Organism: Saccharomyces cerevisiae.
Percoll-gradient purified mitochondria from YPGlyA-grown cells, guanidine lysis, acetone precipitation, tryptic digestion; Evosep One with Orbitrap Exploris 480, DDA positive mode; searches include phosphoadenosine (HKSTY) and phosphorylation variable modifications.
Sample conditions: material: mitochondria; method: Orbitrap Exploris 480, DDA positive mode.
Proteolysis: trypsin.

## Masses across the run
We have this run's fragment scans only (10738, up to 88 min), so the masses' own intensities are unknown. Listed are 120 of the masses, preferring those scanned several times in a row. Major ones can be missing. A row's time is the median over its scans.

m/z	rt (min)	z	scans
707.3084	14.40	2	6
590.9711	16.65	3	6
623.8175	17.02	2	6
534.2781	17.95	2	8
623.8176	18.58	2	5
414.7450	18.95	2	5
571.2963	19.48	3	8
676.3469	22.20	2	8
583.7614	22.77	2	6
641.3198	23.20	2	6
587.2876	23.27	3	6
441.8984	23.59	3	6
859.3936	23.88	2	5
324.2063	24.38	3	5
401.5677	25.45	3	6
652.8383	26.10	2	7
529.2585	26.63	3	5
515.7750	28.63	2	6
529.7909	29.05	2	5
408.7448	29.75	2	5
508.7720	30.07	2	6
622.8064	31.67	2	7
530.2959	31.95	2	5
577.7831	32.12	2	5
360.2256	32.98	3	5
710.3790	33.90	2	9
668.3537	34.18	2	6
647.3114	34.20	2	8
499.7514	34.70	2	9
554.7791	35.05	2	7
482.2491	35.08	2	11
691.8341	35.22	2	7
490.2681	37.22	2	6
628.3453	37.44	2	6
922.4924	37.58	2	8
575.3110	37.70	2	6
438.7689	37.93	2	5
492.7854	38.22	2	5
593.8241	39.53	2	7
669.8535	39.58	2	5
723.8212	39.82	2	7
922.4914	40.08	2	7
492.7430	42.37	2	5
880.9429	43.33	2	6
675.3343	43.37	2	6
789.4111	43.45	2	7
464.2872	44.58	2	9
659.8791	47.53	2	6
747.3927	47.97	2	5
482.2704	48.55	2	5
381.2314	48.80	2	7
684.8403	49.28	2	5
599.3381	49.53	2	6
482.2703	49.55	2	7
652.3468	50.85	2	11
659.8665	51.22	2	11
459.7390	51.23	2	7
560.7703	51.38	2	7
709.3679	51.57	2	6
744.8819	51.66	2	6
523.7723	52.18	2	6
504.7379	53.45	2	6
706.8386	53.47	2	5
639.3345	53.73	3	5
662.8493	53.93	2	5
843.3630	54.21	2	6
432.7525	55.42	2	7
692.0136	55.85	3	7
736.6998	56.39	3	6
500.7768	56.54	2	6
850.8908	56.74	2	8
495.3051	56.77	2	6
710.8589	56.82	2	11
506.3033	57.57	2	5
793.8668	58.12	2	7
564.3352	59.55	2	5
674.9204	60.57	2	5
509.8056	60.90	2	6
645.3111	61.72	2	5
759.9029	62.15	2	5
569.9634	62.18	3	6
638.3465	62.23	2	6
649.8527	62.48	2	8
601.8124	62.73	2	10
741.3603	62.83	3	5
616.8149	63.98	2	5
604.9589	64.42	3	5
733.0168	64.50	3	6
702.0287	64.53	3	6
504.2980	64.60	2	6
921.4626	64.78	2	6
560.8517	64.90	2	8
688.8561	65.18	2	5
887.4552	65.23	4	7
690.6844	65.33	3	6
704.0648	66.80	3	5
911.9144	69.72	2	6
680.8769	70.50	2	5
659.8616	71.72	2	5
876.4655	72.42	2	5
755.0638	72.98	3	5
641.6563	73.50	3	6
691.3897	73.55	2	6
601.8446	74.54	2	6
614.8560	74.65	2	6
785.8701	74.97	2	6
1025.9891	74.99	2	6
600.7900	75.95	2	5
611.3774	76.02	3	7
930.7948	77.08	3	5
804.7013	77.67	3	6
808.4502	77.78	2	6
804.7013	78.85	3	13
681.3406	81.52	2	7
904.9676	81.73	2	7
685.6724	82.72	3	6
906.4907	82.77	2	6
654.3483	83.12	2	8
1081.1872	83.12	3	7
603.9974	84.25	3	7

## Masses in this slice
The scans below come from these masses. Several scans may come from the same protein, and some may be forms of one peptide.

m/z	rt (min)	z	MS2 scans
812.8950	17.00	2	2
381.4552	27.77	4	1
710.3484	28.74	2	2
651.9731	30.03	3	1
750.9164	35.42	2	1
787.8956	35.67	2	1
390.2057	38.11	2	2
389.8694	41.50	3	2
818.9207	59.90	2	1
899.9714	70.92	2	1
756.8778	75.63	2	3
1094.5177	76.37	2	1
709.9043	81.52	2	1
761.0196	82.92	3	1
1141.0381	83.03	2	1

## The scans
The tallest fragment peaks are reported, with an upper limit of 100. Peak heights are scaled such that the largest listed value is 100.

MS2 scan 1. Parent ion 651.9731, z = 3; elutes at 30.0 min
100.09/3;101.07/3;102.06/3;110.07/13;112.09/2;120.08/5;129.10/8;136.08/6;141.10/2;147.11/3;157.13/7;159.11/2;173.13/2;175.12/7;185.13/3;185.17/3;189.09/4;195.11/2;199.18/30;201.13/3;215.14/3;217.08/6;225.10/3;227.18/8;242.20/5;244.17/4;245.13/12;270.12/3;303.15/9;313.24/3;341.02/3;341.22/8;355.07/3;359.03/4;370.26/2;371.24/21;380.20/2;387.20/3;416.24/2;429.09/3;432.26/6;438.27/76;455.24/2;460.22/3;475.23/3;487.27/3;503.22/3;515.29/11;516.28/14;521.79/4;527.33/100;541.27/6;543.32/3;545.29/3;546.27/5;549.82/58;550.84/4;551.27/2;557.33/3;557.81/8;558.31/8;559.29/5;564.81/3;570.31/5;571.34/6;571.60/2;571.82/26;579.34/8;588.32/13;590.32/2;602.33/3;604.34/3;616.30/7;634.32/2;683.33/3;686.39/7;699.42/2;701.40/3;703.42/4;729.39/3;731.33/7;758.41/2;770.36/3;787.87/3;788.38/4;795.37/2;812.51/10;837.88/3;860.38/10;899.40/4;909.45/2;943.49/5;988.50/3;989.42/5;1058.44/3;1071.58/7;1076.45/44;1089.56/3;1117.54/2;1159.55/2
Peaks accounted for: 101.07 [Imm-Q], 102.06 [Imm-E], 110.07 [Imm-H], 112.09 [Imm-R-NH3], 120.08 [Imm-F], 175.12 [y1], 215.14 [a2], 380.20 [b3], 475.23 [y4], 546.27 [y5], 683.33 [y6], 770.36 [y7], 787.87 [y14++], 795.37 [b7], 899.40 [y8], 1159.55 [y10]
Best match: LEHSAEQFLESHAGNER, 0.90
From: Uncharacterized protein YKL050C (YKL050C, P35736)

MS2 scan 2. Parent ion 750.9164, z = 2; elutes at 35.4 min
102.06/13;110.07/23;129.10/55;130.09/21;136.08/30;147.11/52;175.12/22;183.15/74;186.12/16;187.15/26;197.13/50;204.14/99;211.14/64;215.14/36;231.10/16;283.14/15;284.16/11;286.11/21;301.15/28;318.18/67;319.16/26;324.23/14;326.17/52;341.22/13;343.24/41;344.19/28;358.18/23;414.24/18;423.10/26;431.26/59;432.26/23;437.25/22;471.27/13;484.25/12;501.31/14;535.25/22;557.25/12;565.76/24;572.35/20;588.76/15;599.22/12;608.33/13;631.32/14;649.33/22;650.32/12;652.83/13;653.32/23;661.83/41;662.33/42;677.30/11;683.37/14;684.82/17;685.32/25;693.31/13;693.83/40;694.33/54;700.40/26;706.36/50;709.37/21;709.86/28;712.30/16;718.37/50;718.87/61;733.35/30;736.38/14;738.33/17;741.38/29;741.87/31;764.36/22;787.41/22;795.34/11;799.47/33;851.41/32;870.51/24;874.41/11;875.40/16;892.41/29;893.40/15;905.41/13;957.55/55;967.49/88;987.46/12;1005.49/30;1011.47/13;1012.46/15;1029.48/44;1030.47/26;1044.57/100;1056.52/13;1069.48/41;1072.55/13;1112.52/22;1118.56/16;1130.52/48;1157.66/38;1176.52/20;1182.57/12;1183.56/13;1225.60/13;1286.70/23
Peaks accounted for: 102.06 [Imm-E], 129.10 [y1-H2O], 130.09 [y1-NH3], 147.11 [y1], 187.15 [a2], 197.13 [b2-H2O], 215.14 [b2], 326.17 [b3-H2O], 344.19 [b3], 700.40 [y12++], 1056.52 [b9], 1157.66 [y10], 1286.70 [y11]
Best match: TLENQLLEDAVKK, 0.50 or other, 0.50
From: Ribonuclease Z (TRZ1, P36159), if the peptide is right

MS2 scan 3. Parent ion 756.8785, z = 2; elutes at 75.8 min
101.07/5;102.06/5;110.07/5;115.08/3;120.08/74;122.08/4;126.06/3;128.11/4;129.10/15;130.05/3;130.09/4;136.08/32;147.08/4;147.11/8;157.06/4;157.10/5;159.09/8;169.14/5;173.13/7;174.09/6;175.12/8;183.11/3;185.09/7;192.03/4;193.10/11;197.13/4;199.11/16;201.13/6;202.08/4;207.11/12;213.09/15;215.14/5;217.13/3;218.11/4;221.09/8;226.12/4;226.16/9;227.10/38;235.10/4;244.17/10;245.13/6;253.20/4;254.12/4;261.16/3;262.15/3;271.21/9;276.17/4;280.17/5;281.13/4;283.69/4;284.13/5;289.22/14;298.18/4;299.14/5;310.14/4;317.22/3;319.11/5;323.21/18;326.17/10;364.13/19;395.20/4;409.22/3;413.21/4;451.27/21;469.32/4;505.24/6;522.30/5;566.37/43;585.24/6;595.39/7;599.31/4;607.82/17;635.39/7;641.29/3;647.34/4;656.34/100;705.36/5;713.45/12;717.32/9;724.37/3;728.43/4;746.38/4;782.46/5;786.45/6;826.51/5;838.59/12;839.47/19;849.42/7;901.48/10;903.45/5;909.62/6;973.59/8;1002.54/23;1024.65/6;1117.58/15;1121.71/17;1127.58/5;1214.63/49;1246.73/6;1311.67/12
Peaks accounted for: 120.08 [Imm-F], 136.08 [Imm-Y], 157.10 [internal SP-CO], 174.09 [a2], 175.12 [y1], 185.09 [internal SP], 193.10 [internal YG-CO], 202.08 [b2], 213.09 [internal PD], 221.09 [internal YG], 245.13 [y2-NH3], 261.16 [internal FI], 262.15 [y2], 281.13 [b3-H2O], 299.14 [b3], 310.14 [internal PPD], 409.22 [y3], 522.30 [y4], 599.31 [y10-NH3++], 607.82 [y10++], 635.39 [y5], 647.34 [y11-H2O++], 656.34 [y11++], 782.46 [y6], 839.47 [y7], 1002.54 [y8], 1117.58 [y9], 1214.63 [y10], 1311.67 [y11]
Best match: NSPPDYGFILFSR, 0.99
From: Vacuole transporter chaperone complex subunit 5 (VTC5, P38966)

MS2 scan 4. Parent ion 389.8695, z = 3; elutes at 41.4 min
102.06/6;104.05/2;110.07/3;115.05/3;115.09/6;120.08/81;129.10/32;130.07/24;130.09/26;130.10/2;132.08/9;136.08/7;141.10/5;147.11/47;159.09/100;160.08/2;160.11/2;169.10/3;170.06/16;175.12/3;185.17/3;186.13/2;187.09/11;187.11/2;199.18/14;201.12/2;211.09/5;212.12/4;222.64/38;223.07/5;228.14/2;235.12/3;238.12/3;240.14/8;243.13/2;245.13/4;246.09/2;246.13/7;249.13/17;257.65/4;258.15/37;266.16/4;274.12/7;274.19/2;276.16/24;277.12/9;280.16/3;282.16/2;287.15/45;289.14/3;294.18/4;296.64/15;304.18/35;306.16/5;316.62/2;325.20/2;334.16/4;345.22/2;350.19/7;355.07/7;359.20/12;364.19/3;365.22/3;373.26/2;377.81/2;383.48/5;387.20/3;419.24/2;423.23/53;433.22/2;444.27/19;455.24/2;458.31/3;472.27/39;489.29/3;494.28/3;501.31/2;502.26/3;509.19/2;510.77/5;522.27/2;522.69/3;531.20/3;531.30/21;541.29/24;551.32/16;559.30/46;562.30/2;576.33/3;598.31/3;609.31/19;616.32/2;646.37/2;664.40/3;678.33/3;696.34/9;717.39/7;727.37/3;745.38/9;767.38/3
Peaks accounted for: 102.06 [Imm-E], 120.08 [Imm-F], 129.10 [y1-H2O], 130.09 [y1-NH3], 141.10 [internal PA-CO], 147.11 [y1], 159.09 [Imm-W], 169.10 [internal PA], 212.12 [y3++], 246.13 [internal SW-CO], 249.13 [internal FE-CO], 258.15 [y2-H2O], 274.12 [internal SW], 276.16 [y2], 277.12 [internal FE], 280.16 [b5++], 287.15 [b2-NH3], 296.64 [y4-NH3++], 304.18 [b2], 306.16 [internal WF-CO], 325.20 [internal RPA], 334.16 [internal WF], 364.19 [b6-H2O++], 423.23 [y3], 444.27 [a4], 455.24 [b4-NH3], 472.27 [b4], 510.77 [y8++], 531.30 [a5], 541.29 [b5-H2O], 559.30 [b5], 609.31 [y4], 678.33 [y5-H2O], 696.34 [y5], 717.39 [a6], 727.37 [b6-H2O], 745.38 [b6], 767.38 [y6]
Best match: FRPASWFEK, 0.99
From: Large ribosomal subunit protein mL67 (MHR1, Q06630)

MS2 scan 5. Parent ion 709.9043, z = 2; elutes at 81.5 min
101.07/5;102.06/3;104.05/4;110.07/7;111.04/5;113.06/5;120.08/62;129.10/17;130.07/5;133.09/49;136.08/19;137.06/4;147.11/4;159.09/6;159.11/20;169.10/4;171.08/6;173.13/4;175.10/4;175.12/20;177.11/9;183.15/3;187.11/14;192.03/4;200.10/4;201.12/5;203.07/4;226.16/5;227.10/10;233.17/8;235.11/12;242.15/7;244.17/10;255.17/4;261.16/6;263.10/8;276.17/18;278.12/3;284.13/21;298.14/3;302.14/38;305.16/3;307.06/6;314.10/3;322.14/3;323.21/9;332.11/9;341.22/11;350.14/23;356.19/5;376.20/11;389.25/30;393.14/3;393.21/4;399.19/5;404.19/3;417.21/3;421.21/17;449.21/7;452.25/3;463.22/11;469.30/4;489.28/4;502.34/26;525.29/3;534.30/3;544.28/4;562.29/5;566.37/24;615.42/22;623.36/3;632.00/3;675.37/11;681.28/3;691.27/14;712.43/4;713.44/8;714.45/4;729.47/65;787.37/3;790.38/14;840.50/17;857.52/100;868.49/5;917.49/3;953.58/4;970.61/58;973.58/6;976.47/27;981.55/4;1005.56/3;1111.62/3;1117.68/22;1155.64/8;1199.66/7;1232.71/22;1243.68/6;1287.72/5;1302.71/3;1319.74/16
Peaks accounted for: 101.07 [Imm-Q], 120.08 [Imm-F], 159.11 [a2], 169.10 [b2-H2O], 175.12 [y1], 187.11 [b2], 203.07 [internal SD], 233.17 [internal FL-CO], 235.11 [internal DF-CO], 242.15 [internal LQ], 261.16 [internal FL], 263.10 [internal DF], 276.17 [y2], 284.13 [b3-H2O], 302.14 [b3], 341.22 [internal NLI], 350.14 [internal SDF], 356.19 [internal LQN], 389.25 [y3], 421.21 [a4], 449.21 [b4], 463.22 [internal SDFL], 502.34 [y4], 544.28 [b5-H2O], 562.29 [b5], 615.42 [y5], 712.43 [y6-NH3], 729.47 [y6], 840.50 [y7-NH3], 857.52 [y7], 953.58 [y8-NH3], 970.61 [y8], 1117.68 [y9], 1232.71 [y10], 1302.71 [y11-NH3], 1319.74 [y11]
Best match: VSDFLQNLILTR, 0.99
From: Autophagy-related protein 40 (ATG40, Q99325)

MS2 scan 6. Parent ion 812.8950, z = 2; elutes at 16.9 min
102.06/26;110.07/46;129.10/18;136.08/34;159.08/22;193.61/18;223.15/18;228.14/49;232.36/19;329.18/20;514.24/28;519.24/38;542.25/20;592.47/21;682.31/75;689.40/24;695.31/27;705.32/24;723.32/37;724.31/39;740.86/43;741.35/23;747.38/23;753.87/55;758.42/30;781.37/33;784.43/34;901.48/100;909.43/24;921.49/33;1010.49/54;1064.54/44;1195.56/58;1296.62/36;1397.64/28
Peaks accounted for: 102.06 [Imm-E], 129.10 [y1-H2O], 136.08 [Imm-Y], 228.14 [b2], 329.18 [b3], 519.24 [y4], 682.31 [y5], 781.37 [y6], 909.43 [y7], 1010.49 [y8], 1195.56 [y10], 1296.62 [y11], 1397.64 [y12]
Best match: LNTTGQTQVYNEEK, 0.99
From: Protein SOV1, mitochondrial (SOV1, Q04748)

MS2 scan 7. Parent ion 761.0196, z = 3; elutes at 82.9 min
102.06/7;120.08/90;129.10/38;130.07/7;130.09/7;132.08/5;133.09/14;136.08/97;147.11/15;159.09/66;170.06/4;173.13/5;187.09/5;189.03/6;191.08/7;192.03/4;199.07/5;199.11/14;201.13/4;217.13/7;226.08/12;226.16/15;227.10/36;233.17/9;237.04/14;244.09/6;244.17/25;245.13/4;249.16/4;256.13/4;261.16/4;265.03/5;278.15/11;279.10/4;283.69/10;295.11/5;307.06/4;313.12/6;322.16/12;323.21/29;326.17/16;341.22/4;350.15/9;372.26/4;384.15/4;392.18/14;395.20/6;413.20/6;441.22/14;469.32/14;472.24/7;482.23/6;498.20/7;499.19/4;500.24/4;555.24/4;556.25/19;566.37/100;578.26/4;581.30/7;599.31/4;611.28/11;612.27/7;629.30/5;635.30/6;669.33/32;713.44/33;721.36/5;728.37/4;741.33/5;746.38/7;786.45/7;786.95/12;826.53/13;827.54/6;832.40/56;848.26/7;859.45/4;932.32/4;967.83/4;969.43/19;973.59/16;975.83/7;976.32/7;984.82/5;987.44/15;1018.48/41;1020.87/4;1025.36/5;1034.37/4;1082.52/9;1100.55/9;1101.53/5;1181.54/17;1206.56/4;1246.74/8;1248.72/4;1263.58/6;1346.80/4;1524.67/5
Peaks accounted for: 102.06 [a1], 129.10 [y1-H2O], 130.09 [y1-NH3], 136.08 [Imm-Y], 147.11 [y1], 159.09 [Imm-W], 226.08 [b2-H2O], 244.09 [b2], 278.15 [y2], 313.12 [b3-H2O], 384.15 [b4-H2O], 392.18 [internal DIY], 441.22 [y3], 472.24 [internal LKDD], 498.20 [b5-H2O], 555.24 [internal YLDY], 556.25 [y4], 578.26 [internal DIYW], 611.28 [b6-H2O], 612.27 [b6-NH3], 629.30 [b6], 669.33 [y5], 832.40 [y6], 969.43 [b9-H2O], 987.44 [b9], 1018.48 [y7], 1082.52 [b10-H2O], 1181.54 [y8], 1524.67 [y11]
Best match: ENSANLKDDIYWYLDYMK, 0.99
From: Meiotic sister chromatid recombination protein 1 (MSC1, Q03104)

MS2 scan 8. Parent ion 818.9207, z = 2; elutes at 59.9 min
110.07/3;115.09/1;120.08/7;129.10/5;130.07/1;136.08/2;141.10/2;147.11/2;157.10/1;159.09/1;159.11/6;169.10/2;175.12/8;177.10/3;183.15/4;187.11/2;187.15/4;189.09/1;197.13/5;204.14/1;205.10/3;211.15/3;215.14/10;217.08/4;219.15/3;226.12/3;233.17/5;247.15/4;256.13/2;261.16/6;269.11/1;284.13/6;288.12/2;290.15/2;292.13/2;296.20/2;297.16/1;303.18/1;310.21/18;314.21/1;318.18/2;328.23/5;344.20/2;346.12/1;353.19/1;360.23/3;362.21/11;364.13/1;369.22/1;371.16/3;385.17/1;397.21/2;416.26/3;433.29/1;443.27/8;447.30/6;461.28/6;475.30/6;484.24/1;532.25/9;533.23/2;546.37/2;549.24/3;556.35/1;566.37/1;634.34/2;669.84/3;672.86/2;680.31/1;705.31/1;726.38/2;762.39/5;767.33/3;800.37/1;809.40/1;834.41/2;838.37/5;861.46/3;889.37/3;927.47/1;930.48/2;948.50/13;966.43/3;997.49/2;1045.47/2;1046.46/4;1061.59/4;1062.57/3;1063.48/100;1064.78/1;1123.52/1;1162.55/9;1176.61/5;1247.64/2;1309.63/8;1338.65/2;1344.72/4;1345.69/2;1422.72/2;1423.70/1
Peaks accounted for: 120.08 [Imm-F], 175.12 [y1], 187.15 [a2], 197.13 [b2-H2O], 215.14 [b2], 219.15 [internal FV-CO], 226.12 [internal PQ], 233.17 [internal IF-CO], 247.15 [internal FV], 261.16 [internal IF], 290.15 [y2], 297.16 [internal PQA], 310.21 [b3-H2O], 328.23 [b3], 344.20 [internal FVP], 360.23 [internal IFV], 362.21 [internal TIF], 447.30 [a4], 461.28 [internal TIFV], 475.30 [b4], 532.25 [y9++], 533.23 [y4], 767.33 [y6], 838.37 [y7], 966.43 [y8], 1045.47 [y9-H2O], 1046.46 [y9-NH3], 1063.48 [y9], 1162.55 [y10], 1309.63 [y11], 1422.72 [y12]
Best match: ITIFVPQASFNEDR, 0.99
From: FAS1 domain-containing protein YLR001C (YLR001C, Q07895)

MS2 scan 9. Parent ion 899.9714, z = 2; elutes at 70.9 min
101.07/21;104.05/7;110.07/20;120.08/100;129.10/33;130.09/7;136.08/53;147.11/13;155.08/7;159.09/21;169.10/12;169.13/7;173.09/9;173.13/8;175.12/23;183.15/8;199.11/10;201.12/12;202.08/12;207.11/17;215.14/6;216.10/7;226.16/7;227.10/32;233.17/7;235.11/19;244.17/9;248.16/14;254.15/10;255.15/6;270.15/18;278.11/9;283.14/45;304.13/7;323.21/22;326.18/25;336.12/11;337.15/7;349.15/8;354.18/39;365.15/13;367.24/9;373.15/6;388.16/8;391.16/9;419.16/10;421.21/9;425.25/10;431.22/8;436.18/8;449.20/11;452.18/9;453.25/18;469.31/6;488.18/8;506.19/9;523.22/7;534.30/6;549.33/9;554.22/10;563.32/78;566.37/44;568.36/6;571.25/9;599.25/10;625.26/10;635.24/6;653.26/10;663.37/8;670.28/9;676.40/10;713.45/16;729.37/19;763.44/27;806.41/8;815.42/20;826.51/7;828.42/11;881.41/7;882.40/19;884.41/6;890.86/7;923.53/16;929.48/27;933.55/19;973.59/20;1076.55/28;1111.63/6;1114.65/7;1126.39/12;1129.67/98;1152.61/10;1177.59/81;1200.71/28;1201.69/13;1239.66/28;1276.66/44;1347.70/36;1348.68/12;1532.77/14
Peaks accounted for: 120.08 [Imm-F], 129.10 [y1-H2O], 130.09 [y1-NH3], 136.08 [Imm-Y], 147.11 [y1], 207.11 [a2], 235.11 [b2], 248.16 [y2], 254.15 [internal PVG], 304.13 [b3-H2O], 349.15 [internal NYA], 365.15 [internal SNY], 367.24 [internal PVGI], 419.16 [b4-NH3], 436.18 [b4], 452.18 [internal SSNY], 563.32 [y5], 571.25 [a5], 599.25 [b5], 653.26 [b6-NH3], 670.28 [b6], 676.40 [y6], 763.44 [y7], 933.55 [y9], 1111.63 [y11-H2O], 1129.67 [y11], 1200.71 [y12]
Best match: FSSNYAPVGISLPAFTK, 0.99
From: Protein ERP4 (ERP4, Q12450)

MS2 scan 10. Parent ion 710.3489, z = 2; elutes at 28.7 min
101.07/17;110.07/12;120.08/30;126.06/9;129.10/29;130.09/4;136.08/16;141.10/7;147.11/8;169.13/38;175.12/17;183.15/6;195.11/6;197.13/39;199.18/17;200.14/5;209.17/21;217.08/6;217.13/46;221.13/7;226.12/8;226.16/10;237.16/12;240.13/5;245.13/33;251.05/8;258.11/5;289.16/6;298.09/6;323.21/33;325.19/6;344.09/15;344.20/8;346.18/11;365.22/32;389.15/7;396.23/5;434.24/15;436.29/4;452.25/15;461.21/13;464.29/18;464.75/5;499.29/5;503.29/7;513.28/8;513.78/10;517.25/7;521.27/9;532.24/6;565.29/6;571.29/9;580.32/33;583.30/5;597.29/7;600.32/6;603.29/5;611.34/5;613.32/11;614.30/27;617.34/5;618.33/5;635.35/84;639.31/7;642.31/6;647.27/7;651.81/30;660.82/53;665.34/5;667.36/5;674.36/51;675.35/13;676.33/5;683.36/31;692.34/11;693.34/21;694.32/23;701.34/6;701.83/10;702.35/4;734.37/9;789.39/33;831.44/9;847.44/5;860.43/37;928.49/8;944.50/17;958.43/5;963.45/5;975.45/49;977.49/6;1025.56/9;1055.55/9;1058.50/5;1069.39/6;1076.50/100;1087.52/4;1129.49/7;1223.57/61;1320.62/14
Peaks accounted for: 120.08 [Imm-F], 169.13 [a2], 175.12 [y1], 197.13 [b2], 289.16 [y2], 344.20 [b3], 346.18 [internal PFT], 503.29 [y4], 532.24 [internal PFTDA], 603.29 [y11-H2O++], 617.34 [y5], 647.27 [internal PFTDAD], 651.81 [y12-H2O++], 660.82 [y12++], 674.36 [y6], 701.34 [precursor-H2O++], 701.83 [precursor-NH3++], 789.39 [y7], 860.43 [y8], 958.43 [y9-NH3], 975.45 [y9], 1058.50 [y10-H2O], 1076.50 [y10], 1223.57 [y11], 1320.62 [y12]
Best match: VPFTDADGNTINR, 0.99
From: Ribonuclease Z (TRZ1, P36159)

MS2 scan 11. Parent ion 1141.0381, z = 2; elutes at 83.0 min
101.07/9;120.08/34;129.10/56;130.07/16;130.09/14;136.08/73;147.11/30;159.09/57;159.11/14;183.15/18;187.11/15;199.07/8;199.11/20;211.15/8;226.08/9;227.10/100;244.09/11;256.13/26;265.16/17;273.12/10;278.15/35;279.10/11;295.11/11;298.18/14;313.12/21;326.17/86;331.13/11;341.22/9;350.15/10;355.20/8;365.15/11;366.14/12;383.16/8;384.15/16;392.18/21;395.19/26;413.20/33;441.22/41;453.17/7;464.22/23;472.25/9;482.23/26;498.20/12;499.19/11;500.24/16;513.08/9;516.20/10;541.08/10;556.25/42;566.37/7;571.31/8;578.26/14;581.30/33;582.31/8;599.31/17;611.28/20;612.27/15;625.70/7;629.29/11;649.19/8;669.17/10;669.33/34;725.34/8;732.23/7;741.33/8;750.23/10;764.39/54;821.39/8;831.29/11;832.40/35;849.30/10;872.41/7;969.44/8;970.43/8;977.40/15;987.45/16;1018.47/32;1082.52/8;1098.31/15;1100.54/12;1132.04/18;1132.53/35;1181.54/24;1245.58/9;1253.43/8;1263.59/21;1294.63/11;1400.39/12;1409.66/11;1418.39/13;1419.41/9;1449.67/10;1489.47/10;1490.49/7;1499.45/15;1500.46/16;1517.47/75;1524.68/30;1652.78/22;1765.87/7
The same neutral mass as scan 7, at another charge and at about the same time. Recurring here: scan 7's y2, y3, y4, y5, y6, y7, y8 and y11.
Peaks accounted for: 129.10 [y1-H2O], 130.09 [y1-NH3], 136.08 [Imm-Y], 147.11 [y1], 159.09 [Imm-W], 226.08 [b2-H2O], 244.09 [b2], 273.12 [internal NSA], 278.15 [y2], 279.10 [internal DY], 313.12 [b3-H2O], 331.13 [b3], 350.15 [internal YW], 384.15 [b4-H2O], 392.18 [internal DIY], 441.22 [y3], 498.20 [b5-H2O], 499.19 [b5-NH3], 516.20 [b5], 556.25 [y4], 578.26 [internal DIYW], 611.28 [b6-H2O], 612.27 [b6-NH3], 629.29 [b6], 669.33 [y5], 725.34 [b12++], 832.40 [y6], 872.41 [b8], 969.44 [b9-H2O], 970.43 [b9-NH3], 987.45 [b9], 1018.47 [y7], 1082.52 [b10-H2O], 1100.54 [b10], 1132.04 [precursor-H2O++], 1132.53 [precursor-NH3++], 1181.54 [y8], 1245.58 [b11-H2O], 1263.59 [b11], 1294.63 [y9], 1409.66 [y10], 1449.67 [b12], 1524.68 [y11], 1652.78 [y12], 1765.87 [y13]
Best match: ENSANLKDDIYWYLDYMK, 0.90
From: Meiotic sister chromatid recombination protein 1 (MSC1, Q03104)

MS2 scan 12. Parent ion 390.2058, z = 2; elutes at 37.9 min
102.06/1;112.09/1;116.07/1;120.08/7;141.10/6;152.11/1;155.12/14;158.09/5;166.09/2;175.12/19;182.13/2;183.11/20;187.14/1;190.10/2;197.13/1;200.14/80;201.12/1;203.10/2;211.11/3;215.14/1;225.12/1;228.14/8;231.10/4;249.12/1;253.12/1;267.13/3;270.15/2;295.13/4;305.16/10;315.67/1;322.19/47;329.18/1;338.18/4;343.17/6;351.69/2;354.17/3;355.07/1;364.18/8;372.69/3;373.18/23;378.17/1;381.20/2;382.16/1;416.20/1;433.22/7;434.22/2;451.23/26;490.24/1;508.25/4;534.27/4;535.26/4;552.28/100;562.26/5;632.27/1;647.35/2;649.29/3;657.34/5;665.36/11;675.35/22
Peaks accounted for: 102.06 [Imm-E], 112.09 [Imm-R-NH3], 120.08 [Imm-F], 158.09 [y1-NH3], 175.12 [y1], 305.16 [y2-NH3], 322.19 [y2], 329.18 [b4], 381.20 [precursor-H2O++], 433.22 [y3-H2O], 451.23 [y3]
Best match: AGSLEFR, 0.90
From: Respiration factor (RSF2, A6ZQ83)

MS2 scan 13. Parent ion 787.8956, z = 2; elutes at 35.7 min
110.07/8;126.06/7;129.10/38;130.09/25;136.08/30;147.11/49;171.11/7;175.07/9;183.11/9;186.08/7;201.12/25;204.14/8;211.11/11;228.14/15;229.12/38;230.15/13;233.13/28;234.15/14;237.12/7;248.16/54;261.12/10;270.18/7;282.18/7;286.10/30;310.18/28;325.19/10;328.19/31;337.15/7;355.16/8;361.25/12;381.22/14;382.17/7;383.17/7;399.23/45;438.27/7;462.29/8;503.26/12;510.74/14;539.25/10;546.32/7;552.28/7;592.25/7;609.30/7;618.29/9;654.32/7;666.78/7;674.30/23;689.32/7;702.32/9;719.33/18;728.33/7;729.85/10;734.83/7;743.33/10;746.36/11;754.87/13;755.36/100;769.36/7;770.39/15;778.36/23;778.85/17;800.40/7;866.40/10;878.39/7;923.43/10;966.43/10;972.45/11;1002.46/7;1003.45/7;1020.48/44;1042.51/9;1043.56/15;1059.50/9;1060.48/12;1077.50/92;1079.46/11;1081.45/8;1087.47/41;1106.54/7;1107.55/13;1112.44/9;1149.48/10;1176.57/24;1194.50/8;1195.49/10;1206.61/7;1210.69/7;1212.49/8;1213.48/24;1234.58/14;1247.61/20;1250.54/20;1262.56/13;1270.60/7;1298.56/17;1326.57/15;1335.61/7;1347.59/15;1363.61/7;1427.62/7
Peaks accounted for: 129.10 [y1-H2O], 130.09 [y1-NH3], 147.11 [y1], 183.11 [b2-H2O], 201.12 [b2], 234.15 [y2], 270.18 [a3], 381.22 [b4-H2O], 399.23 [b4], 729.85 [y13-NH3++], 1042.51 [b9]
Best match: VTPTEEKEQEAVSK, 0.90
From: Actin-related protein 4 (ARP4, P80428)

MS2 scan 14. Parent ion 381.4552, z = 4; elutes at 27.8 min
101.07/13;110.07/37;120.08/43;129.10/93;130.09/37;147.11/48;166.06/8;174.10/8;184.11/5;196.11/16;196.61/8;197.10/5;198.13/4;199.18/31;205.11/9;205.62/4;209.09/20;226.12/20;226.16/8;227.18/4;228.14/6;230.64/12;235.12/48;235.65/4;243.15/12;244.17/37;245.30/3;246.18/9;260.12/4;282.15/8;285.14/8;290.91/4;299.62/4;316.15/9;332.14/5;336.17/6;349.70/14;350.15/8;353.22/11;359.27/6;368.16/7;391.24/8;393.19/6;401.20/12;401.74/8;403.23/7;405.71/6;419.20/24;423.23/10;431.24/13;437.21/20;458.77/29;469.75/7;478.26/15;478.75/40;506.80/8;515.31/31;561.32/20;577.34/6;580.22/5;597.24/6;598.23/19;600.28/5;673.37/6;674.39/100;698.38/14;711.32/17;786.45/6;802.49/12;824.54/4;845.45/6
Peaks accounted for: 101.07 [Imm-Q], 110.07 [Imm-H], 120.08 [Imm-F], 129.10 [y1-H2O], 130.09 [y1-NH3], 147.11 [y1], 235.12 [b2], 246.18 [y2], 316.15 [internal SDL], 336.17 [b3], 349.70 [y6++], 359.27 [y3], 419.20 [b4-H2O], 423.23 [y7++], 437.21 [b4], 478.26 [y8-H2O++], 478.75 [y8-NH3++], 561.32 [y5], 698.38 [y6], 845.45 [y7]
Best match: PHTTLQFHSDLVK, 0.99
From: Protein ATP11, mitochondrial (ATP11, P32453)

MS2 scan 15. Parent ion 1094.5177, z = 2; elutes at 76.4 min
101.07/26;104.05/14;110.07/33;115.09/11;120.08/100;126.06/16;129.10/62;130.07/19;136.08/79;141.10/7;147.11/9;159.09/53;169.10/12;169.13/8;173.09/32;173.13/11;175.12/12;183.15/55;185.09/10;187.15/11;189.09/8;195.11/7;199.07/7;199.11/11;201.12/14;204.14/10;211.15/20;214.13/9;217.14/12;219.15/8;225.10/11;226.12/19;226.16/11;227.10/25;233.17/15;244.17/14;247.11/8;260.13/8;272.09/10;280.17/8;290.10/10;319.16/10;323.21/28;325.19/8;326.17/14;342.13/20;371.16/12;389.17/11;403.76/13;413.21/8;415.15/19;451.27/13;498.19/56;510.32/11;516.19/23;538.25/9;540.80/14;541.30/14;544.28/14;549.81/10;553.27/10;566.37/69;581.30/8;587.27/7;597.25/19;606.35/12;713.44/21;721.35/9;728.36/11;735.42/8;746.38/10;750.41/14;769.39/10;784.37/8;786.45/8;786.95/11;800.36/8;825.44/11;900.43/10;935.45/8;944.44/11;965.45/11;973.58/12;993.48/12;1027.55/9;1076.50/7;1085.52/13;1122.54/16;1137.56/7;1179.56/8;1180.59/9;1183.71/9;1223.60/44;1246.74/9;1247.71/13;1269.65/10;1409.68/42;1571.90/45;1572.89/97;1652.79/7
Peaks accounted for: 101.07 [Imm-Q], 120.08 [Imm-F], 136.08 [Imm-Y], 159.09 [Imm-W], 175.12 [y1], 272.09 [b3-H2O], 290.10 [b3], 371.16 [b4-H2O], 389.17 [b4], 451.27 [y3], 553.27 [y9-NH3++], 750.41 [y6], 769.39 [y12++], 900.43 [y14++], 965.45 [b8], 993.48 [y16++], 1085.52 [precursor-H2O++], 1122.54 [y9], 1223.60 [y10], 1409.68 [y11], 1652.79 [y13]
Best match: SDSVFDKWTQEDLADYLR, 0.99
From: Meiotic sister chromatid recombination protein 1 (MSC1, Q03104)

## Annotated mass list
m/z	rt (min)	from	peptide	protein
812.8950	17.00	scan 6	LNTTGQTQVYNEEK	SOV1
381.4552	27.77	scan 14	PHTTLQFHSDLVK	ATP11
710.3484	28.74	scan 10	VPFTDADGNTINR	TRZ1
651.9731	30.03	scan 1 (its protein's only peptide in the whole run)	LEHSAEQFLESHAGNER	YKL050C (rests on one peptide)
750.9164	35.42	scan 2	TLENQLLEDAVKK (uncertain)	TRZ1, if the peptide is right
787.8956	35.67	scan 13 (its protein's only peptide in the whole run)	VTPTEEKEQEAVSK	ARP4 (rests on one peptide)
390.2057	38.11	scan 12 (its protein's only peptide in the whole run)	AGSLEFR	RSF2 (rests on one peptide)
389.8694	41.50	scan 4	FRPASWFEK	MHR1
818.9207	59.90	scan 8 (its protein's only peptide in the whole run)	ITIFVPQASFNEDR	YLR001C (rests on one peptide)
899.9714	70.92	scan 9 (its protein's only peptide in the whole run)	FSSNYAPVGISLPAFTK	ERP4 (rests on one peptide)
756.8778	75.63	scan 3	NSPPDYGFILFSR	VTC5
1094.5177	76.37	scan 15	SDSVFDKWTQEDLADYLR	MSC1
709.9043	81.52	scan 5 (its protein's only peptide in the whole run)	VSDFLQNLILTR	ATG40 (rests on one peptide)
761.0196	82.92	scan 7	ENSANLKDDIYWYLDYMK	MSC1
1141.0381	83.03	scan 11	ENSANLKDDIYWYLDYMK	MSC1

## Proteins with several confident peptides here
- Scans 7, 11 and 15: 2 peptides of Meiotic sister chromatid recombination protein 1 (MSC1, Q03104). These scans cover residues 24-41 and 275-292 of its 513 residues.